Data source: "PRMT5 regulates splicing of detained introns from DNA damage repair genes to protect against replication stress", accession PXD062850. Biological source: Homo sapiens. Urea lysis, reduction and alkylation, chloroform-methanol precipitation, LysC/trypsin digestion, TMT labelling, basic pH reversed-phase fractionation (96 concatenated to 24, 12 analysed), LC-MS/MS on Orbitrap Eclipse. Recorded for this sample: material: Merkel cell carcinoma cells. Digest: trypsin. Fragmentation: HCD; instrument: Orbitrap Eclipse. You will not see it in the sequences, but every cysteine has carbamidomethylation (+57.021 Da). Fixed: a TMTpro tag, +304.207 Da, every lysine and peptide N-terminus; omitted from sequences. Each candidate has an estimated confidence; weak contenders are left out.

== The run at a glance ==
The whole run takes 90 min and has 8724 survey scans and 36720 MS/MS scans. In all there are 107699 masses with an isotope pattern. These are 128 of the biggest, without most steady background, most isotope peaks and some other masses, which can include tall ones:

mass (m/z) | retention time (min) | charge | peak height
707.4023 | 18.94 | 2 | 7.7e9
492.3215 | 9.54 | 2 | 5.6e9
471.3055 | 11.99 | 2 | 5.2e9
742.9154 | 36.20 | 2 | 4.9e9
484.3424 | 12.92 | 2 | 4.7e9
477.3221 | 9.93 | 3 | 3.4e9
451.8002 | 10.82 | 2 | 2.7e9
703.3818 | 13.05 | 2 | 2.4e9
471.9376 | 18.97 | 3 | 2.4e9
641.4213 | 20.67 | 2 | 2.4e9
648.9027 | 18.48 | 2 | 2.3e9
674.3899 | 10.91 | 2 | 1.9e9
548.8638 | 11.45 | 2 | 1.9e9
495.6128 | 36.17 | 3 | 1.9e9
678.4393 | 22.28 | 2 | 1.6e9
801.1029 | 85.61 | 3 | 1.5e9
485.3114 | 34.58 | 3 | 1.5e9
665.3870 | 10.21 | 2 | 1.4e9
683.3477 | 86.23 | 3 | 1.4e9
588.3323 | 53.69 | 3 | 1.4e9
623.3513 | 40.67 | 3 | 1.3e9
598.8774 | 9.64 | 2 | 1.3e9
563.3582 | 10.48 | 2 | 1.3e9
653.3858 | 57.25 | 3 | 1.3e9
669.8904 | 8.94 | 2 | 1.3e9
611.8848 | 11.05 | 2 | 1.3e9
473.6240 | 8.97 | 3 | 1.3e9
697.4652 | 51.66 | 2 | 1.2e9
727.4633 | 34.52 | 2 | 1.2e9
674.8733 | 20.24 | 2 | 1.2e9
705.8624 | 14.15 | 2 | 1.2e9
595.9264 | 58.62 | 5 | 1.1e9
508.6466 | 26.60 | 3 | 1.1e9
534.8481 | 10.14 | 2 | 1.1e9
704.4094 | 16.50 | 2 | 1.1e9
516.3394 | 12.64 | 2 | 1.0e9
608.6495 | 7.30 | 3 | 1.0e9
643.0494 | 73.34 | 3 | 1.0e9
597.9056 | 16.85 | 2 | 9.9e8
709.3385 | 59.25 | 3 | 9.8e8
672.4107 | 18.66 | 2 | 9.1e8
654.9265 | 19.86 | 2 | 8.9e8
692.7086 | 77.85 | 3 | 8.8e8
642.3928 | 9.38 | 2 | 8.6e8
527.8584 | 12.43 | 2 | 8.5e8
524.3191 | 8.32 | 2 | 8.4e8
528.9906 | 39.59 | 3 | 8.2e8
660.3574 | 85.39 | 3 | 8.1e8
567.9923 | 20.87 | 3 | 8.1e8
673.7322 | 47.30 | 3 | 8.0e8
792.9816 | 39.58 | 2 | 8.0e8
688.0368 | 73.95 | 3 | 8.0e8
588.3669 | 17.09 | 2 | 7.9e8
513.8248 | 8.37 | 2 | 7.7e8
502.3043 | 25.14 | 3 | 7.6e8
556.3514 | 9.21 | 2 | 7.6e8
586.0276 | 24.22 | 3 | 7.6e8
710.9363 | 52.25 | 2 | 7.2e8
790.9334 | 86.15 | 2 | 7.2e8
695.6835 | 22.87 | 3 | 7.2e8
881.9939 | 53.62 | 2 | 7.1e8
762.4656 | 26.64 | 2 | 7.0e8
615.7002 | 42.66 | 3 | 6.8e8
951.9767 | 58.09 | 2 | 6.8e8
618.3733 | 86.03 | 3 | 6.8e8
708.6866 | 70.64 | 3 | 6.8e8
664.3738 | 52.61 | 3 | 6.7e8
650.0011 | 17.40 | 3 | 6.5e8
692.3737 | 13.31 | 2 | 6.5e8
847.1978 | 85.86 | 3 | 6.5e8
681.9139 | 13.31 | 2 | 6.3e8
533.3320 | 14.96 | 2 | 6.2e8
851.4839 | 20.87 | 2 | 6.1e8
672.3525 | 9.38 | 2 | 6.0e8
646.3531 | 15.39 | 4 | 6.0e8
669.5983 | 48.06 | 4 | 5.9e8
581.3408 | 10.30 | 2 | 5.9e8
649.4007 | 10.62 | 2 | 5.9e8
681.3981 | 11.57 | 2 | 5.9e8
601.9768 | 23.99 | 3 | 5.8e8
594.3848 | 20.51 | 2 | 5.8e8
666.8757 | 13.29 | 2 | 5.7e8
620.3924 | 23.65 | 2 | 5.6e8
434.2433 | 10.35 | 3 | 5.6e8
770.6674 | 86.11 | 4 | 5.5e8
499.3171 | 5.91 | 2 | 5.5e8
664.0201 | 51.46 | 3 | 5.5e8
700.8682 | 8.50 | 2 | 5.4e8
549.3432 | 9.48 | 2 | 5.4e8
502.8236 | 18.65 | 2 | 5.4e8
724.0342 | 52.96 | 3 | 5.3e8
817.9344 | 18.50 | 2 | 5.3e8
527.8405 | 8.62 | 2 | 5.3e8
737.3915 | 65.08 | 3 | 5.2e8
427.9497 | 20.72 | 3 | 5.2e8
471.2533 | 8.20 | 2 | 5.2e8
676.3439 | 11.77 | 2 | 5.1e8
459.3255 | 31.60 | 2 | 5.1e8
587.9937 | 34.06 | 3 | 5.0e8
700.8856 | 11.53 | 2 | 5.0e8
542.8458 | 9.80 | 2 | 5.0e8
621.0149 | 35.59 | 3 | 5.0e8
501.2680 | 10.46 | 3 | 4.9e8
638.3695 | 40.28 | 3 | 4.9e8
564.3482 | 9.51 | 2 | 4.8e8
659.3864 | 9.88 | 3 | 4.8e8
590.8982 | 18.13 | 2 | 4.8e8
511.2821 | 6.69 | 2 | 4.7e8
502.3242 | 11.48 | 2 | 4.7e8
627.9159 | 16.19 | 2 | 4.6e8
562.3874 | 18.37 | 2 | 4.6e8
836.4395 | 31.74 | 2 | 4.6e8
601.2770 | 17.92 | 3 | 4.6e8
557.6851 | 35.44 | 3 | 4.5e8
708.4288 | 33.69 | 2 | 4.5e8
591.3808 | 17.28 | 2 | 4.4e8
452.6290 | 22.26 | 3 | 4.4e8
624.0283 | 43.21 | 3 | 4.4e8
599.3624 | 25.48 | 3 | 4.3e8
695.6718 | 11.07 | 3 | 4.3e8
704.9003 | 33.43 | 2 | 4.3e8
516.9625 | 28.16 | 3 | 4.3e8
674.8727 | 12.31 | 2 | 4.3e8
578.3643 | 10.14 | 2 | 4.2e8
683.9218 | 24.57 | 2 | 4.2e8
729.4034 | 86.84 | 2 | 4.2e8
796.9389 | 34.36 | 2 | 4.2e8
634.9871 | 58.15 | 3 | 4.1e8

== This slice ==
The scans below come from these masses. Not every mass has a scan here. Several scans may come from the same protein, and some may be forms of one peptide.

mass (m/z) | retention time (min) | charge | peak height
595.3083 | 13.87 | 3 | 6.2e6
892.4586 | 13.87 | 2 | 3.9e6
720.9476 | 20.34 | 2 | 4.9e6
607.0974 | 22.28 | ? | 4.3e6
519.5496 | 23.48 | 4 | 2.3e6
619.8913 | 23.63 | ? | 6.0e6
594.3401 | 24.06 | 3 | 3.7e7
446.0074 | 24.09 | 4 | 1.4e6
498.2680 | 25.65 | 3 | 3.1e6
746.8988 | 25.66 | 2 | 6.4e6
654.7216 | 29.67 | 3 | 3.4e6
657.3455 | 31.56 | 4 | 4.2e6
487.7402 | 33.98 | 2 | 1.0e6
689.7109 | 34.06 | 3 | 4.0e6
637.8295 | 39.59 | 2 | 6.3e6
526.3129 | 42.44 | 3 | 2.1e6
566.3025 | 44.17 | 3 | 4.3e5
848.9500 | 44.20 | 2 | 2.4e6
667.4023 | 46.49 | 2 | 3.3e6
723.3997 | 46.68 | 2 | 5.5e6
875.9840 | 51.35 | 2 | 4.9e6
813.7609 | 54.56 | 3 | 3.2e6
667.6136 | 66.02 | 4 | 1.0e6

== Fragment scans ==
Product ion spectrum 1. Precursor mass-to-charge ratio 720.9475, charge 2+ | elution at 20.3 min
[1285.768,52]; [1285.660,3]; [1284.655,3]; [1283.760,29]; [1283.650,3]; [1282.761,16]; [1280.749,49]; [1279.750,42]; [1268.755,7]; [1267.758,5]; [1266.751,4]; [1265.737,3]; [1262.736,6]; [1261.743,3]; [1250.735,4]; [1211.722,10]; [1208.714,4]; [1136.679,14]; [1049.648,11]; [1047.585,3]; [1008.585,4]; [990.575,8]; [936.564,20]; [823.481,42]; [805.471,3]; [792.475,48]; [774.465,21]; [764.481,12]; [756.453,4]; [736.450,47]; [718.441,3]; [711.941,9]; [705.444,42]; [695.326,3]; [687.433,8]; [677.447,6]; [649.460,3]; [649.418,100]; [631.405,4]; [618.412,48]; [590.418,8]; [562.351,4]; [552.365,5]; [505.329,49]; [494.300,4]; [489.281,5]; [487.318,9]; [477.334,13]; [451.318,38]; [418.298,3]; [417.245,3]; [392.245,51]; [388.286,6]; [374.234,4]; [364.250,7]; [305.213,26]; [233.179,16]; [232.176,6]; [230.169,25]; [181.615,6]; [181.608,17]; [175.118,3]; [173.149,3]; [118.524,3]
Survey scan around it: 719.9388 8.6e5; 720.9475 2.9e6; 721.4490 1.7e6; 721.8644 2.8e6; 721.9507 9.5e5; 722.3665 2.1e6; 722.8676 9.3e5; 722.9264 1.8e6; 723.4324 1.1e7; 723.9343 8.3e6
Fragment annotation: y(1) = 451.318, y(2) = 552.365, y(3) = 649.418, y(4) = 736.450, y(5) = 823.481, y(6) = 936.564, y(7) = 1049.648, b(1) = 392.245, b(2) = 505.329, b(3) = 618.412, b(4) = 705.444, b(5) = 792.475, b(7) = 990.575, y(3)-H2O = 631.405, y(4)-H2O = 718.441, y(5)-H2O = 805.471, b(2)-H2O = 487.318, b(4)-H2O = 687.433, b(5)-H2O = 774.465, a(1) = 364.250, a(2) = 477.334, a(3) = 590.418, a(4) = 677.447, a(5) = 764.481, precursor-H2O^2+ = 711.941, tag ion = 305.213
Potential peptides: {"SLLSSPTK": "very high, 99%"}

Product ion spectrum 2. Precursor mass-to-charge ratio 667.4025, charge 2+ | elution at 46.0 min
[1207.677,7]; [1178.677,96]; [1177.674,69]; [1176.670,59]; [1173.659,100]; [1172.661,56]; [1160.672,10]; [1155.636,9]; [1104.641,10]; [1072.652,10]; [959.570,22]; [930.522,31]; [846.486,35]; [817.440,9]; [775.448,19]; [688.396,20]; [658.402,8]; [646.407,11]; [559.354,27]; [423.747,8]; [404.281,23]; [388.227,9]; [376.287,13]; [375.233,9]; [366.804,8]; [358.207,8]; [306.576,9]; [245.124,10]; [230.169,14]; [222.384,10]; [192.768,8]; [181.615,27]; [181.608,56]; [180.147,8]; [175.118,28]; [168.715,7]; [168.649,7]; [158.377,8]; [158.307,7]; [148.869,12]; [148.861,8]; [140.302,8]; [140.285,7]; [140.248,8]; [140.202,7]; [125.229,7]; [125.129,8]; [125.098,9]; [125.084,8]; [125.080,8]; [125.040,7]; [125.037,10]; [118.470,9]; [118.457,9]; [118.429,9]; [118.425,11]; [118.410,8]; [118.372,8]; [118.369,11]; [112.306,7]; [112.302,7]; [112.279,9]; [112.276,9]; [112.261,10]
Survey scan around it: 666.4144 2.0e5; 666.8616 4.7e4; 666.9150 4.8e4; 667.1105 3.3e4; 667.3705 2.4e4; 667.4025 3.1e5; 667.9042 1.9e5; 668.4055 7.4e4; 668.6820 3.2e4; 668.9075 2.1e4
Fragment annotation: y(1) = 175.118, y(3) = 375.233, y(5) = 559.354, y(6) = 688.396, y(7) = 817.440, y(8) = 930.522, b(1) = 404.281, b(3) = 646.407, b(4) = 775.448, b(5) = 846.486, b(6) = 959.570, b(7) = 1072.652, y(2)-NH3 = 245.124, y(3)-NH3 = 358.207, a(1) = 376.287, precursor-H2O^2+ = 658.402
Potential peptides: {"VLEEALLSR": "very high, 99%"}

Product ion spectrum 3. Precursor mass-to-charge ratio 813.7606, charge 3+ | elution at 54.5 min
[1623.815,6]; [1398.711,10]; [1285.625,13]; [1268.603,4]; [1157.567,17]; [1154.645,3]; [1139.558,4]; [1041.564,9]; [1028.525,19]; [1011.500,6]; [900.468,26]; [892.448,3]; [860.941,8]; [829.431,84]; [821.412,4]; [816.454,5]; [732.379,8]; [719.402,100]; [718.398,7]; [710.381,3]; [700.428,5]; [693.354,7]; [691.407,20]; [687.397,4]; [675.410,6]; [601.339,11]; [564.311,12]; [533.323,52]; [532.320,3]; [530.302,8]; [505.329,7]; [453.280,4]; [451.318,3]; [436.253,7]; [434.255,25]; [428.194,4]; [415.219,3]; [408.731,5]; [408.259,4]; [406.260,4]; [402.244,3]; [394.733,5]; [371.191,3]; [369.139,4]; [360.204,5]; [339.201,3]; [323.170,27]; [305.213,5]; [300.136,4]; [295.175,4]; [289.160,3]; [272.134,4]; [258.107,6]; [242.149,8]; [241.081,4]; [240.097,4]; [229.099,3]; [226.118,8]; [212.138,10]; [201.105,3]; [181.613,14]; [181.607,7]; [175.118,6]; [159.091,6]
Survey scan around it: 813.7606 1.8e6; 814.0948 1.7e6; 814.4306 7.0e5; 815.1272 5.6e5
Fragment annotation: y(1) = 175.118, y(2) = 289.160, y(3) = 402.244, y(5) = 530.302, y(6) = 601.339, y(7) = 732.379, y(8) = 829.431, y(8)^2+ = 415.219, y(9) = 900.468, y(10) = 1028.525, y(11) = 1157.567, y(12) = 1285.625, y(13) = 1398.711, y(15) = 1623.815, y(16)^2+ = 860.941, b(1) = 434.255, b(2) = 533.323, b(3) = 719.402, b(4) = 816.454, b(6) = 1041.564, b(7) = 1154.645, y(2)-NH3 = 272.134, y(10)-NH3 = 1011.500, y(11)-H2O = 1139.558, y(12)-NH3 = 1268.603, a(1) = 406.260, a(2) = 505.329, a(3) = 691.407, int. PM-CO = 201.105, int. PQ = 226.118, int. PM = 229.099, int. QE-H2O = 240.097, int. QL = 242.149, int. QE = 258.107, int. APM = 300.136, int. PPQ = 323.170, int. PQL = 339.201, int. LQE = 371.191, int. QAPM = 428.194, int. PPQL = 436.253, int. PPQLQ = 564.311, int. PPQLQE = 693.354, imm(W) = 159.091, tag ion = 305.213
Potential peptides: {"EVWPPQLQEQAPMAGALNR": "very high, 99%"}

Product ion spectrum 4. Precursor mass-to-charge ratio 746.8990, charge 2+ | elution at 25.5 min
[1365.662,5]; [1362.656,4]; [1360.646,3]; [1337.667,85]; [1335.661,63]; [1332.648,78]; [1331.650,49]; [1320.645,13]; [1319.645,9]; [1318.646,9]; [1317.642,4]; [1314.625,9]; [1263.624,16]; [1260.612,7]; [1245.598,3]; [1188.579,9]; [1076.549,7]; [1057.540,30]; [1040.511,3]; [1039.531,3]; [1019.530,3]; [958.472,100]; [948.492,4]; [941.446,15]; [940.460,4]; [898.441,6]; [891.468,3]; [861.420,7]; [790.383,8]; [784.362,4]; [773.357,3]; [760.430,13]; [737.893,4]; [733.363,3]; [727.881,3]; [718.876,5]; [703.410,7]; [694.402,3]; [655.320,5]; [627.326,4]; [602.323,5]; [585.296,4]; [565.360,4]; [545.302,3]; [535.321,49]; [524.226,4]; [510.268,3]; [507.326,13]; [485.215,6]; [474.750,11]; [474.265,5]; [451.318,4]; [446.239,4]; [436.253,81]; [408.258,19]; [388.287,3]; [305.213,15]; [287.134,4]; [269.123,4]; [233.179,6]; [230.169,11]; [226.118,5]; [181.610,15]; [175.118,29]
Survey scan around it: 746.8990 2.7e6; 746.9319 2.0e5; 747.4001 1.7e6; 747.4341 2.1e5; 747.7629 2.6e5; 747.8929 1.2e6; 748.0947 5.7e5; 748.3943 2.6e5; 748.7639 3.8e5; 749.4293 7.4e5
Fragment annotation: y(1) = 175.118, y(4) = 474.265, y(5) = 545.302, y(6) = 602.323, y(7) = 733.363, y(8) = 790.383, y(9) = 861.420, y(10) = 958.472, y(11) = 1057.540, b(1) = 436.253, b(2) = 535.321, b(4) = 703.410, b(5) = 760.430, b(6) = 891.468, b(7) = 948.492, b(8) = 1019.530, b(9) = 1076.549, y(2)-NH3 = 287.134, y(6)-NH3 = 585.296, y(8)-NH3 = 773.357, y(10)-H2O = 940.460, y(10)-NH3 = 941.446, y(11)-H2O = 1039.531, y(11)-NH3 = 1040.511, a(1) = 408.258, a(2) = 507.326, precursor-H2O^2+ = 737.893, int. PAG = 226.118, int. PAGMGA = 485.215, tag ion = 305.213
Potential peptides: {"MVPAGMGAGLER": "very high, 99%"}

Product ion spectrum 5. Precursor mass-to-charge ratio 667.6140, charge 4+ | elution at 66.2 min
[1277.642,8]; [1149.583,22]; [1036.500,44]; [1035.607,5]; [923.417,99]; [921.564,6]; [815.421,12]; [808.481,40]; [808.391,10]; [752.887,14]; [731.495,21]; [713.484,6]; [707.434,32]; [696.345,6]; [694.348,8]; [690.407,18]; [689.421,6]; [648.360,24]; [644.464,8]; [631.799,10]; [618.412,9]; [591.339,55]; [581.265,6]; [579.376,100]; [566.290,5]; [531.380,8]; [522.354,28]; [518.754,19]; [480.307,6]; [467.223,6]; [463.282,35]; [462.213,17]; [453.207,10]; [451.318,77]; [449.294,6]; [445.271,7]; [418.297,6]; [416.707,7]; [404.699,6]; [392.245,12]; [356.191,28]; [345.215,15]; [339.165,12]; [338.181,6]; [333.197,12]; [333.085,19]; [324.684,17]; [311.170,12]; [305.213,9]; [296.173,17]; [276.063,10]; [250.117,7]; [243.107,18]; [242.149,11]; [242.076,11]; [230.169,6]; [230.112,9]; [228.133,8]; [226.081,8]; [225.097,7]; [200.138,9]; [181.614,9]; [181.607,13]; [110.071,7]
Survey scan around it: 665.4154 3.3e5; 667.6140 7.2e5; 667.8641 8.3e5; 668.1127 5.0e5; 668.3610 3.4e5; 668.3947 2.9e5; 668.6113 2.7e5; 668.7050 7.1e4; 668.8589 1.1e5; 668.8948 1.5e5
Fragment annotation: y(1) = 451.318, y(2) = 522.354, y(3) = 579.376, y(4) = 707.434, y(5) = 808.481, y(6) = 921.564, y(7) = 1035.607, b(1) = 392.245, b(2) = 463.282, b(3) = 591.339, b(4) = 648.360, b(5) = 808.391, b(6) = 923.417, b(7) = 1036.500, b(8) = 1149.583, b(9) = 1277.642, y(4)-H2O = 689.421, y(4)-NH3 = 690.407, b(2)-H2O = 445.271, int. NL-CO = 200.138, int. NL = 228.133, int. TQ = 230.112, int. LQ = 242.149, int. QN = 243.107, int. CD = 276.063, int. GCD = 333.085, int. LQN = 356.191, tag ion = 305.213
Potential peptides: {"SAQGCDLLQNLQNITQGAK": "very high, 99%"}

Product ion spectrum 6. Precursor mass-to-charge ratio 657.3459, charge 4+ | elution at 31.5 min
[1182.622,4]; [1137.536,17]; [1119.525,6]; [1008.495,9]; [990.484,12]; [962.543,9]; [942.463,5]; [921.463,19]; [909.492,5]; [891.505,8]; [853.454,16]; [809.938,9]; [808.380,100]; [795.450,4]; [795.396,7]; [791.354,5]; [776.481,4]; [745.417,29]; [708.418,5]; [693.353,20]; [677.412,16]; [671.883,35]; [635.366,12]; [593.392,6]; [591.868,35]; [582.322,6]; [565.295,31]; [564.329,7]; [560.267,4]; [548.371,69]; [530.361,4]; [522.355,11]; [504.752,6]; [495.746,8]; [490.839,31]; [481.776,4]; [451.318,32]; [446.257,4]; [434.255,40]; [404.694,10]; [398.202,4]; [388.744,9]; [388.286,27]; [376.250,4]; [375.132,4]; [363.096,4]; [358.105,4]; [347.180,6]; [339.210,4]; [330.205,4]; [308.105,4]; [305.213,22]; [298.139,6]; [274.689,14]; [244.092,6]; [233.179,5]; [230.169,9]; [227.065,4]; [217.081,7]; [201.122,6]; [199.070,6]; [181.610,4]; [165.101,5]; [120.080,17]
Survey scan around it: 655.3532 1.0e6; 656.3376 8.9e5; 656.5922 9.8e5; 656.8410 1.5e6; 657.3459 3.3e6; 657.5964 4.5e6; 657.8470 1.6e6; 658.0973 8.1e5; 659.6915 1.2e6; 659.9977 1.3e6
Fragment annotation: y(1) = 451.318, y(2) = 548.371, y(2)^2+ = 274.689, y(3)^2+ = 490.839, y(5)^2+ = 591.868, y(6)^2+ = 671.883, y(7)^2+ = 745.417, y(8)^2+ = 809.938, y(9)^2+ = 853.454, b(1) = 434.255, b(2) = 565.295, b(3) = 693.353, b(4) = 808.380, b(5) = 921.463, b(6) = 1008.495, b(7) = 1137.536, y(2)-H2O = 530.361, b(4)-NH3 = 791.354, b(6)-H2O = 990.484, b(7)-H2O = 1119.525, int. SE-H2O = 199.070, int. LS = 201.122, int. SE = 217.081, int. QD = 244.092, int. FC = 308.105, int. CSD = 363.096, int. MQD = 375.132, int. SDK = 635.366, int. CSDK = 795.396, imm(F) = 120.080, tag ion = 305.213
Potential peptides: {"EMQDLSEFCSDKPK": "very high, 99%"}

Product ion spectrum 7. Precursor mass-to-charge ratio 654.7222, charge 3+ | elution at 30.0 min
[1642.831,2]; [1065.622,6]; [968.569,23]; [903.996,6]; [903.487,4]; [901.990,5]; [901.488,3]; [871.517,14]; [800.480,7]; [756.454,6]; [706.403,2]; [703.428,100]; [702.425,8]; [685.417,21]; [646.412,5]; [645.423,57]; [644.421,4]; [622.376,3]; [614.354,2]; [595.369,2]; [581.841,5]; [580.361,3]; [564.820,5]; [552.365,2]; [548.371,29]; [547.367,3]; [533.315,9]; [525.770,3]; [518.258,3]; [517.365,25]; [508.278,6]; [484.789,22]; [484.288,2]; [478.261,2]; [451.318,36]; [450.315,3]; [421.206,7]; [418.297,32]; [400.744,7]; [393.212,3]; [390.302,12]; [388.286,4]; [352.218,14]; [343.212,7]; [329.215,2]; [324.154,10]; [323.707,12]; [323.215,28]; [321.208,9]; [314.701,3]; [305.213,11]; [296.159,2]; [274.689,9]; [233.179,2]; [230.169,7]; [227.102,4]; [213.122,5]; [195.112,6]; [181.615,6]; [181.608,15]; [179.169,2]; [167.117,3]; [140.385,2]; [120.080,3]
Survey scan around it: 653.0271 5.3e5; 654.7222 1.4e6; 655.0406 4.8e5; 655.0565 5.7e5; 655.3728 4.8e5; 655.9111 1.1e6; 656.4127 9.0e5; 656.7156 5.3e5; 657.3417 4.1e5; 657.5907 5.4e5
Fragment annotation: y(1) = 451.318, y(2) = 548.371, y(2)^2+ = 274.689, y(3) = 645.423, y(3)^2+ = 323.215, y(5) = 871.517, y(6) = 968.569, y(6)^2+ = 484.789, y(7) = 1065.622, y(7)^2+ = 533.315, y(8)^2+ = 581.841, b(1) = 418.297, b(2) = 517.365, b(3) = 646.412, b(4) = 703.428, b(5) = 800.480, y(3)-NH3^2+ = 314.701, y(4)-H2O = 756.454, b(4)-H2O = 685.417, a(1) = 390.302, int. PP-CO = 167.117, int. PP = 195.112, int. PE = 227.102, int. PPE = 324.154, int. PPPE = 421.206, int. PPPPE = 518.258, tag ion = 305.213
Potential peptides: {"LVEGPPPPPEPPK": "very high, 99%"}

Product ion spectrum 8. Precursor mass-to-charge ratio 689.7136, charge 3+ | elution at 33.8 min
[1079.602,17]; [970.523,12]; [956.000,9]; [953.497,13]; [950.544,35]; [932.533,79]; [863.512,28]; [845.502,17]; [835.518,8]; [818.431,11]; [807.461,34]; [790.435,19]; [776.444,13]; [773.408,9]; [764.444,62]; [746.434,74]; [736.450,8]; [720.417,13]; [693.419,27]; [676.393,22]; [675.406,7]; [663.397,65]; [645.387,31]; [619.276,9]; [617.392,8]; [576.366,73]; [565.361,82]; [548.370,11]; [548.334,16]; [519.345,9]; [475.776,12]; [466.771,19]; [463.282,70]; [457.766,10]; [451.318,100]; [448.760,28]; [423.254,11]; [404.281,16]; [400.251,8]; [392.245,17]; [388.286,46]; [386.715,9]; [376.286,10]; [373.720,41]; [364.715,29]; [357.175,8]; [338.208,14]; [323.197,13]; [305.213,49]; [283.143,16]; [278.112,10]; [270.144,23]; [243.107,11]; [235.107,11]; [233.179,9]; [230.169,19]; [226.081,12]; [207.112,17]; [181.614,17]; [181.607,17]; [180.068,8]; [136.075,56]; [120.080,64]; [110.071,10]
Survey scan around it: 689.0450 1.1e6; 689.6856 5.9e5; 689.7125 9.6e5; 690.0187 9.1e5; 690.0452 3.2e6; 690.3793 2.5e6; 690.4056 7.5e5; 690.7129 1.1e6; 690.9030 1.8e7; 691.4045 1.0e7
Fragment annotation: y(1) = 451.318, y(2) = 565.361, y(3) = 693.419, y(4) = 807.461, y(5) = 970.523, b(1) = 392.245, b(2) = 463.282, b(3) = 576.366, b(4) = 663.397, b(5) = 764.444, b(6) = 863.512, b(7) = 950.544, y(2)-NH3 = 548.334, y(3)-H2O = 675.406, y(3)-NH3 = 676.393, y(4)-NH3 = 790.435, y(5)-NH3 = 953.497, b(4)-H2O = 645.387, b(5)-H2O = 746.434, b(6)-H2O = 845.502, b(7)-H2O = 932.533, b(8)-H2O = 1079.602, a(3) = 548.370, a(5) = 736.450, a(6) = 835.518, int. SF-CO = 207.112, int. SF = 235.107, int. NQ = 243.107, int. YN = 278.112, imm(F) = 120.080, imm(Y) = 136.075, tag ion = 305.213
Potential peptides: {"SALSTVSFYNQNK": "very high, 99%"}

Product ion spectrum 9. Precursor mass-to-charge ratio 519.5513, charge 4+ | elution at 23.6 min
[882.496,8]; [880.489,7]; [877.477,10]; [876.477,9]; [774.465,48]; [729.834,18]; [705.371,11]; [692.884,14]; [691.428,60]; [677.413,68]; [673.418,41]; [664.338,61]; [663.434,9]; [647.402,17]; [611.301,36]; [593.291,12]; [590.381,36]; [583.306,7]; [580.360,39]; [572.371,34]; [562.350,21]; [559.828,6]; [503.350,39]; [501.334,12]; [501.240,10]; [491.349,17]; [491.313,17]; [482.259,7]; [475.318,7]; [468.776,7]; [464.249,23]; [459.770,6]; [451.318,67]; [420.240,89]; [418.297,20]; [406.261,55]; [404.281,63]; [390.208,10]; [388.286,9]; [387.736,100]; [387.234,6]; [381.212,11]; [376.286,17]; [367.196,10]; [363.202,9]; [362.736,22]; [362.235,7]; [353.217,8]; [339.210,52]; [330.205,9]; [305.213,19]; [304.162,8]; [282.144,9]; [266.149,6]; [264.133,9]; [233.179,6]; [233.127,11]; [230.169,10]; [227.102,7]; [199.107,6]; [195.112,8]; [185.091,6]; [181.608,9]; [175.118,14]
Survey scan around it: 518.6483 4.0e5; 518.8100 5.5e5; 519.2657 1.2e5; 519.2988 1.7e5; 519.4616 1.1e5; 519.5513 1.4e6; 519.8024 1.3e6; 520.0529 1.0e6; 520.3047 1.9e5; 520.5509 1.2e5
Fragment annotation: y(1) = 451.318, y(2) = 580.360, y(3) = 677.413, y(3)^2+ = 339.210, y(4) = 774.465, y(4)^2+ = 387.736, y(10)^2+ = 692.884, b(1) = 404.281, b(2) = 503.350, b(3) = 590.381, b(4) = 691.428, y(2)-H2O = 562.350, y(3)-H2O^2+ = 330.205, b(3)-H2O = 572.371, b(4)-H2O = 673.418, a(1) = 376.286, a(4) = 663.434, int. PS = 185.091, int. PP = 195.112, int. TP = 199.107, int. EP = 227.102, int. PPS-H2O = 264.133, int. PPS = 282.144, int. PPSV = 381.212, int. PPSVT = 482.259, int. PPSVTE = 611.301, tag ion = 305.213
Potential peptides: {"VVSTPPSVTEPPEK": "very high, 99%"}

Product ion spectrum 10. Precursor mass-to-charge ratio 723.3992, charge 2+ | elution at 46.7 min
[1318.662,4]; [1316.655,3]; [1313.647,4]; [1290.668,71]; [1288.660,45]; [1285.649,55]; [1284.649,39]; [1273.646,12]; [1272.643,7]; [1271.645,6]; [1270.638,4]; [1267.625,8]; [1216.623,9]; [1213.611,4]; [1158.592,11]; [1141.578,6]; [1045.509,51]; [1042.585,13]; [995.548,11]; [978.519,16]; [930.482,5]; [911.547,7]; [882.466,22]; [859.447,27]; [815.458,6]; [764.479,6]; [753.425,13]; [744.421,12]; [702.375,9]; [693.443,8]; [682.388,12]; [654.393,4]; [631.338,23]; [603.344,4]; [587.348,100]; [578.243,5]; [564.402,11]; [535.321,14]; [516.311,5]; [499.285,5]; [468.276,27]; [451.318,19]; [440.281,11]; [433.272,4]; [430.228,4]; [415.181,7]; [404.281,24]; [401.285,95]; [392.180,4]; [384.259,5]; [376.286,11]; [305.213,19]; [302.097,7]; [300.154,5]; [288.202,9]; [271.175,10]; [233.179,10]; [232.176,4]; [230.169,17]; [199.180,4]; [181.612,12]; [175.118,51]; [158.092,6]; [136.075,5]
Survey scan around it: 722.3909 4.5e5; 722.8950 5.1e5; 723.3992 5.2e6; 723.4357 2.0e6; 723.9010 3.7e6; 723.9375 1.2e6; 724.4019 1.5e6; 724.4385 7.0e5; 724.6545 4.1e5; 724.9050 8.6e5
Fragment annotation: y(1) = 175.118, y(2) = 288.202, y(3) = 401.285, y(4) = 516.311, y(5) = 587.348, y(6) = 702.375, y(7) = 815.458, y(8) = 978.519, b(1) = 468.276, b(2) = 631.338, b(3) = 744.421, b(4) = 859.447, b(5) = 930.482, b(6) = 1045.509, b(7) = 1158.592, y(1)-NH3 = 158.092, y(2)-NH3 = 271.175, y(3)-NH3 = 384.259, y(4)-NH3 = 499.285, a(1) = 440.281, a(2) = 603.344, int. IDA = 300.154, int. DAD = 302.097, int. YID = 392.180, int. IDAD = 415.181, imm(Y) = 136.075, tag ion = 305.213
Potential peptides: {"YYIDADLLR": "very high, 99%"}

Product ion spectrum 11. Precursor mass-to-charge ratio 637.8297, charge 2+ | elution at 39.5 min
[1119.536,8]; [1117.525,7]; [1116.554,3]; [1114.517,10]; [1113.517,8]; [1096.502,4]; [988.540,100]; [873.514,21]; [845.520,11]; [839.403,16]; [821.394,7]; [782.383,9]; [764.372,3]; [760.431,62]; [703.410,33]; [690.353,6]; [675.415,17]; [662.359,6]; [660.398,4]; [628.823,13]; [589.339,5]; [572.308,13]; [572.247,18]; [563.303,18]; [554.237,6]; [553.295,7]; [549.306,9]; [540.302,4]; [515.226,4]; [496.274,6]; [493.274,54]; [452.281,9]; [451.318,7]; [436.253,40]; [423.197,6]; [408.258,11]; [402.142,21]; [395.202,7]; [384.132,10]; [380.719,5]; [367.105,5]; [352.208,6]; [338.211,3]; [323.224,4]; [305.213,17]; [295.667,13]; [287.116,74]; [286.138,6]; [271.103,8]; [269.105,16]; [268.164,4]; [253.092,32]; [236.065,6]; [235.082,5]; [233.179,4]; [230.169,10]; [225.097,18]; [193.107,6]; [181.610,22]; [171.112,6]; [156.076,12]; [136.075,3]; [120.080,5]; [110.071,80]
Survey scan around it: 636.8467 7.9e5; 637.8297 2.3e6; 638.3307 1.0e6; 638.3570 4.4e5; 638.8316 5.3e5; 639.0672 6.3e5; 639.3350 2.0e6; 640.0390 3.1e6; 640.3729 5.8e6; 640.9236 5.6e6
Fragment annotation: y(2) = 287.116, y(3) = 402.142, y(4) = 515.226, y(5) = 572.247, y(7) = 782.383, y(8) = 839.403, b(1) = 436.253, b(2) = 493.274, b(4) = 703.410, b(5) = 760.431, b(6) = 873.514, b(7) = 988.540, b(8)^2+ = 563.303, y(2)-H2O = 269.105, y(3)-H2O = 384.132, y(5)-H2O = 554.237, y(7)-H2O = 764.372, y(8)-H2O = 821.394, a(1) = 408.258, a(4) = 675.415, a(6) = 845.520, precursor-H2O^2+ = 628.823, int. LG = 171.112, int. DH-CO = 225.097, int. DH = 253.092, int. GPL = 268.164, int. GLD = 286.138, int. GLDH = 423.197, int. PLGLD = 496.274, imm(H) = 110.071, tag ion = 305.213
Potential peptides: {"MGPLGLDHM": "very high, 99%"}

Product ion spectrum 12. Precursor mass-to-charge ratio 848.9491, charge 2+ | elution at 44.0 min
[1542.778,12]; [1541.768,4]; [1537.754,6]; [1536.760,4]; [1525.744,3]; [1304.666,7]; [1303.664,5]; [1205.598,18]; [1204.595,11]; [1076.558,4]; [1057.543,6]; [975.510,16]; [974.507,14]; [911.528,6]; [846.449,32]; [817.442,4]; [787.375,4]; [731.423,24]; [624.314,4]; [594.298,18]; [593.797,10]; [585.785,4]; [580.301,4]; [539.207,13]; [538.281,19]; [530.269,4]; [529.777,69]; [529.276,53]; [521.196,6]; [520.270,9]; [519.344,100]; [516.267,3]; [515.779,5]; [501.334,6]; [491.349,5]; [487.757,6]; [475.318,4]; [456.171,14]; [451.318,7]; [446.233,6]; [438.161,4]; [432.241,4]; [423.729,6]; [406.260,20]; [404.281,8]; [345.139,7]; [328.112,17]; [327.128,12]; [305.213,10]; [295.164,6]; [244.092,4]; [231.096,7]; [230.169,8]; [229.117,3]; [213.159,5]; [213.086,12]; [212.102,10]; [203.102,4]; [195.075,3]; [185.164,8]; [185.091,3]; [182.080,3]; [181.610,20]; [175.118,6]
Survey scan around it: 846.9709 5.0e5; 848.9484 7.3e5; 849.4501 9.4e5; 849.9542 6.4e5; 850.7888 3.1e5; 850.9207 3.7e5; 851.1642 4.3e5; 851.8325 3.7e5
Fragment annotation: y(1) = 182.080, y(2) = 295.164, b(1) = 406.260, b(2) = 519.344, b(4) = 731.423, b(5) = 846.449, b(6) = 974.507, b(8) = 1204.595, b(9) = 1303.664, b(2)-H2O = 501.334, b(7)-H2O = 1057.543, a(2) = 491.349, int. DQT-H2O = 327.128, int. PDD = 328.112, int. DQT = 345.139, int. PDDQ = 456.171, tag ion = 305.213, b(6) isotope = 975.510, b(9) isotope = 1304.666
Potential peptides: {"TLPDDQTEVVIY": "very high, 99%"}

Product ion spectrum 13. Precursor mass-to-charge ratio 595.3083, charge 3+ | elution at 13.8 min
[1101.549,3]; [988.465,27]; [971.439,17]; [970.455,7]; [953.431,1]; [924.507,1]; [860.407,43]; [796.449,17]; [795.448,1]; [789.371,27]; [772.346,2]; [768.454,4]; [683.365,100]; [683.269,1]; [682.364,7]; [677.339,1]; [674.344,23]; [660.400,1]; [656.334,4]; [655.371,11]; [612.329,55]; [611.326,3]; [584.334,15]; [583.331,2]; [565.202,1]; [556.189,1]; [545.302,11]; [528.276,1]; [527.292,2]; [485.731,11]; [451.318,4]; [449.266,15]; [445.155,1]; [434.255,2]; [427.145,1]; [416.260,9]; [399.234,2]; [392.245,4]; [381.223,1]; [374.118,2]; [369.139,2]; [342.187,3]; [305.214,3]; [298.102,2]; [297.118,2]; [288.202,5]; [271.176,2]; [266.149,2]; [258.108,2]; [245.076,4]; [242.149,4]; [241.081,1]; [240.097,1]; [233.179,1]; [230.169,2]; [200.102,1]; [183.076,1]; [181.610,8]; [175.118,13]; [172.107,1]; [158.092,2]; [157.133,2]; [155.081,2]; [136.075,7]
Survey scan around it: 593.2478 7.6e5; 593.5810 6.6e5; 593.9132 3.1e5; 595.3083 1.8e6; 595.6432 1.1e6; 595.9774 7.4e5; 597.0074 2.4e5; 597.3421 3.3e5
Fragment annotation: y(1) = 175.118, y(2) = 288.202, y(3) = 416.260, y(4) = 545.302, y(5) = 674.344, y(6) = 789.371, y(7) = 860.407, y(8) = 988.465, y(9) = 1101.549, b(1) = 392.245, b(2) = 449.266, b(3) = 612.329, b(4) = 683.365, b(5) = 796.449, b(6) = 924.507, y(1)-NH3 = 158.092, y(2)-NH3 = 271.176, y(3)-NH3 = 399.234, y(4)-H2O = 527.292, y(4)-NH3 = 528.276, y(5)-H2O = 656.334, y(6)-NH3 = 772.346, y(8)-H2O = 970.455, y(8)-NH3 = 971.439, y(8)-H2O^2+ = 485.731, a(3) = 584.334, a(4) = 655.371, a(5) = 768.454, int. QA-CO = 172.107, int. QA = 200.102, int. EQ-H2O = 240.097, int. IQ = 242.149, int. DE = 245.076, int. EQ = 258.108, int. DEE = 374.118, int. ADEE = 445.155, imm(Y) = 136.075, tag ion = 305.214
Potential peptides: {"SGYAIQADEEQLR": "very high, 99%"}

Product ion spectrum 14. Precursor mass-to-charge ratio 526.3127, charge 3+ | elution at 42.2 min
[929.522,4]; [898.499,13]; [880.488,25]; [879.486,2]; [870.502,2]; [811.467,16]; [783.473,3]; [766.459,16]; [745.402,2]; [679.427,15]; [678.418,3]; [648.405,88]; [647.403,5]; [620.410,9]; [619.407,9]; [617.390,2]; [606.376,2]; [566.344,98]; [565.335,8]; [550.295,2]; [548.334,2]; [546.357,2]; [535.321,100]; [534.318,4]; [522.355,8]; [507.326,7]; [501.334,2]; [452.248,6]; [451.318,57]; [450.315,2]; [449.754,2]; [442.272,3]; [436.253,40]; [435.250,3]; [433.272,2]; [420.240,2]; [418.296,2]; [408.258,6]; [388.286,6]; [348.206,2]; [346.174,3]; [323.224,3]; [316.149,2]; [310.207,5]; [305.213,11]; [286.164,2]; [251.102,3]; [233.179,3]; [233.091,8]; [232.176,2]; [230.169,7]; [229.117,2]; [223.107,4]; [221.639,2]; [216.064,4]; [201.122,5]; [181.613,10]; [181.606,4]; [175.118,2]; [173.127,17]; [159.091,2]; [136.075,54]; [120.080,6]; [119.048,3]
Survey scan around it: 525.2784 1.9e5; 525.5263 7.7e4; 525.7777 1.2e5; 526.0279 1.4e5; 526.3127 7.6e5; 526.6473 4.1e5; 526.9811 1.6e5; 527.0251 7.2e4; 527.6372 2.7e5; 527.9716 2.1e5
Fragment annotation: y(1) = 451.318, y(2) = 566.344, y(3) = 679.427, y(4) = 766.459, y(5) = 929.522, y(6)^3+ = 348.206, b(1) = 436.253, b(2) = 535.321, b(3) = 648.405, b(4) = 811.467, b(5) = 898.499, y(2)-H2O = 548.334, b(5)-H2O = 880.488, a(1) = 408.258, a(2) = 507.326, a(3) = 620.410, a(4) = 783.473, a(5) = 870.502, int. SI-CO = 173.127, int. SI = 201.122, int. YS-CO = 223.107, int. ID = 229.117, int. YS-H2O = 233.091, int. YS = 251.102, int. SID = 316.149, imm(Y) = 136.075, tag ion = 305.213
Potential peptides: {"MVIYSIDK": "very high, 99%"}

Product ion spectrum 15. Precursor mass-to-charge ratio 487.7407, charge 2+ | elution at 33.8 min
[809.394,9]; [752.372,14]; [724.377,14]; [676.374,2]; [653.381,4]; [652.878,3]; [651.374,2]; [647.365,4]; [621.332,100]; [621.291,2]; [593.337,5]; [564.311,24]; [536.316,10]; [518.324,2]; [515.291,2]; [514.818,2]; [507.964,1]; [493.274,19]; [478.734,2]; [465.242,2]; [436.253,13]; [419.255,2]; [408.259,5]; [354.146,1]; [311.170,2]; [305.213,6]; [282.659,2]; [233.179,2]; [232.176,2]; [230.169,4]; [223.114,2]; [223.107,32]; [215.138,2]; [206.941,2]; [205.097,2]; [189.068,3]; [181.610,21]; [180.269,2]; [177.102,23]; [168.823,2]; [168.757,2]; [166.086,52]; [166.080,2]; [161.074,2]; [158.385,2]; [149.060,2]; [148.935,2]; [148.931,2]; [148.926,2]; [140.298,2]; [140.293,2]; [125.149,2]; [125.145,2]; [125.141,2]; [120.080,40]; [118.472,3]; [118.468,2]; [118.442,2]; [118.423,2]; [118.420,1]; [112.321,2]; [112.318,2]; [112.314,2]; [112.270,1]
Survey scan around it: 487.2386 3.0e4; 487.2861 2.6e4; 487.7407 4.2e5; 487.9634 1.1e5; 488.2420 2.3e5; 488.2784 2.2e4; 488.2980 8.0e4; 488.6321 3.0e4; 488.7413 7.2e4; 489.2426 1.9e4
Fragment annotation: y(1) = 166.086, y(2) = 223.107, y(3) = 354.146, b(1) = 436.253, b(2) = 493.274, b(3) = 564.311, b(4) = 621.332, b(5) = 752.372, b(6) = 809.394, y(2)-H2O = 205.097, a(1) = 408.259, a(3) = 536.316, a(4) = 593.337, a(5) = 724.377, precursor-H2O^2+ = 478.734, int. GM-CO = 161.074, int. GM = 189.068, imm(F) = 120.080, tag ion = 305.213
Potential peptides: {"MGAGMGF": "very high, 98%"}

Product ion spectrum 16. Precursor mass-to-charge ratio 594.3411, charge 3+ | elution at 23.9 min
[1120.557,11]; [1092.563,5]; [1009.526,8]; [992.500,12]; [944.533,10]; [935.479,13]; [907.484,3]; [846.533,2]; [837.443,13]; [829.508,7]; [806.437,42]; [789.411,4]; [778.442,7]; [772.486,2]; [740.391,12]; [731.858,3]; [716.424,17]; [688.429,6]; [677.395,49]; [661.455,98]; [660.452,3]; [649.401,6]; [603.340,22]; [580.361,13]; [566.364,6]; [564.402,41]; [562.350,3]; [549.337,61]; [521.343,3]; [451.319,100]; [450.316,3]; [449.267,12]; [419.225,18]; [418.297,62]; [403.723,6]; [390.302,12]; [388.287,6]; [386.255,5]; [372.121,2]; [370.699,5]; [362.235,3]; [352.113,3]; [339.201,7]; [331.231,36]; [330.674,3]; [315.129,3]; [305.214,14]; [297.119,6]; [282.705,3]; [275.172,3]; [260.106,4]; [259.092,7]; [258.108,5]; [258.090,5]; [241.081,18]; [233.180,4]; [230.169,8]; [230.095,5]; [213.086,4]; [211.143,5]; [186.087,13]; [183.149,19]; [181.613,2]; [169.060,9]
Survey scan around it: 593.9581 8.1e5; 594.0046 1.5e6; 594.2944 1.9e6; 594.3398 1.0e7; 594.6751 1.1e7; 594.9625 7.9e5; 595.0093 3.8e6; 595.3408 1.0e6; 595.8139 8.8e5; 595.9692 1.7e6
Fragment annotation: y(1) = 451.319, y(2) = 564.402, y(2)^2+ = 282.705, y(3) = 661.455, y(3)^2+ = 331.231, y(5) = 846.533, b(1) = 418.297, b(2) = 549.337, b(3) = 677.395, b(4) = 806.437, b(5) = 935.479, b(6) = 992.500, b(7) = 1120.557, y(4)-NH3 = 772.486, y(5)-NH3 = 829.508, b(4)-NH3 = 789.411, a(1) = 390.302, a(2) = 521.343, a(3) = 649.401, a(4) = 778.442, a(5) = 907.484, a(7) = 1092.563, int. PL-CO = 183.149, int. GQ = 186.087, int. PL = 211.143, int. EE-H2O = 241.081, int. QE = 258.108, int. EE = 259.092, int. MQ = 260.106, int. EGQ-H2O = 297.119, int. EGQ = 315.129, int. QPL = 339.201, tag ion = 305.214
Potential peptides: {"IMQEEGQPLK": "very high, 99%"}

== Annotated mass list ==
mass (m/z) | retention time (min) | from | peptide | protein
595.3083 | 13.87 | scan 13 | SGYAIQADEEQLR | NUP54
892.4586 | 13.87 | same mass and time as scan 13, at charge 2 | SGYAIQADEEQLR | NUP54
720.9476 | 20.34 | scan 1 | SLLSSPTK | AKAP1
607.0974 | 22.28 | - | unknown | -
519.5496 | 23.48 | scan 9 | VVSTPPSVTEPPEK | AKAP1
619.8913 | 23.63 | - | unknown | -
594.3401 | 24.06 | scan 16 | IMQEEGQPLK | CCDC47
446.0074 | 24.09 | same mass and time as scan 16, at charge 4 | IMQEEGQPLK | CCDC47
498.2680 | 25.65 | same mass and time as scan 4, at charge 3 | MVPAGMGAGLER | HNRNPM
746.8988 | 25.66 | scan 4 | MVPAGMGAGLER | HNRNPM
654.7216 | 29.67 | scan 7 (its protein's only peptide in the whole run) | LVEGPPPPPEPPK | MRPL22 (rests on one peptide)
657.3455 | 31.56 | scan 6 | EMQDLSEFCSDKPK | CCDC47
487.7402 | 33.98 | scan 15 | MGAGMGF | HNRNPM
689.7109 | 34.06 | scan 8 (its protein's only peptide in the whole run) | SALSTVSFYNQNK | ESCO2 (rests on one peptide)
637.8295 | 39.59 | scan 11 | MGPLGLDHM | HNRNPM
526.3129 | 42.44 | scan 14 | MVIYSIDK | CCDC47
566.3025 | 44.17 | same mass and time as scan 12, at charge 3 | TLPDDQTEVVIY | NUP54
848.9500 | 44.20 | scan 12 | TLPDDQTEVVIY | NUP54
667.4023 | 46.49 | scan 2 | VLEEALLSR | AKAP1
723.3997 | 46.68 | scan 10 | YYIDADLLR | NUP54
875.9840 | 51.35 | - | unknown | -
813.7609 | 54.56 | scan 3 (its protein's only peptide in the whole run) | EVWPPQLQEQAPMAGALNR | CLEC18A (or a close relative) (rests on one peptide)
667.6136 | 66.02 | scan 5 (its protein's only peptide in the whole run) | SAQGCDLLQNLQNITQGAK | NOCT (rests on one peptide)

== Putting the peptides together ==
- Scans 1, 2 and 9: 3 peptides of A-kinase anchor protein 1, mitochondrial (AKAP1, Q92667). These scans cover residues 67-80, 214-222 and 441-448 of its 903 residues.
- Scans 4, 11 and 15: 3 peptides of Heterogeneous nuclear ribonucleoprotein M (HNRNPM, P52272). These scans cover residues 457-465, 486-492 and 532-543 of its 730 residues.
- Scans 6, 14 and 16: 3 peptides of PAT complex subunit CCDC47 (CCDC47, Q96A33). These scans cover residues 275-288, 342-351 and 385-392 of its 483 residues.
- Scans 10, 12 and 13: 3 peptides of Nucleoporin p54 (NUP54, Q7Z3B4). These scans cover residues 232-243, 399-411 and 453-461 of its 507 residues.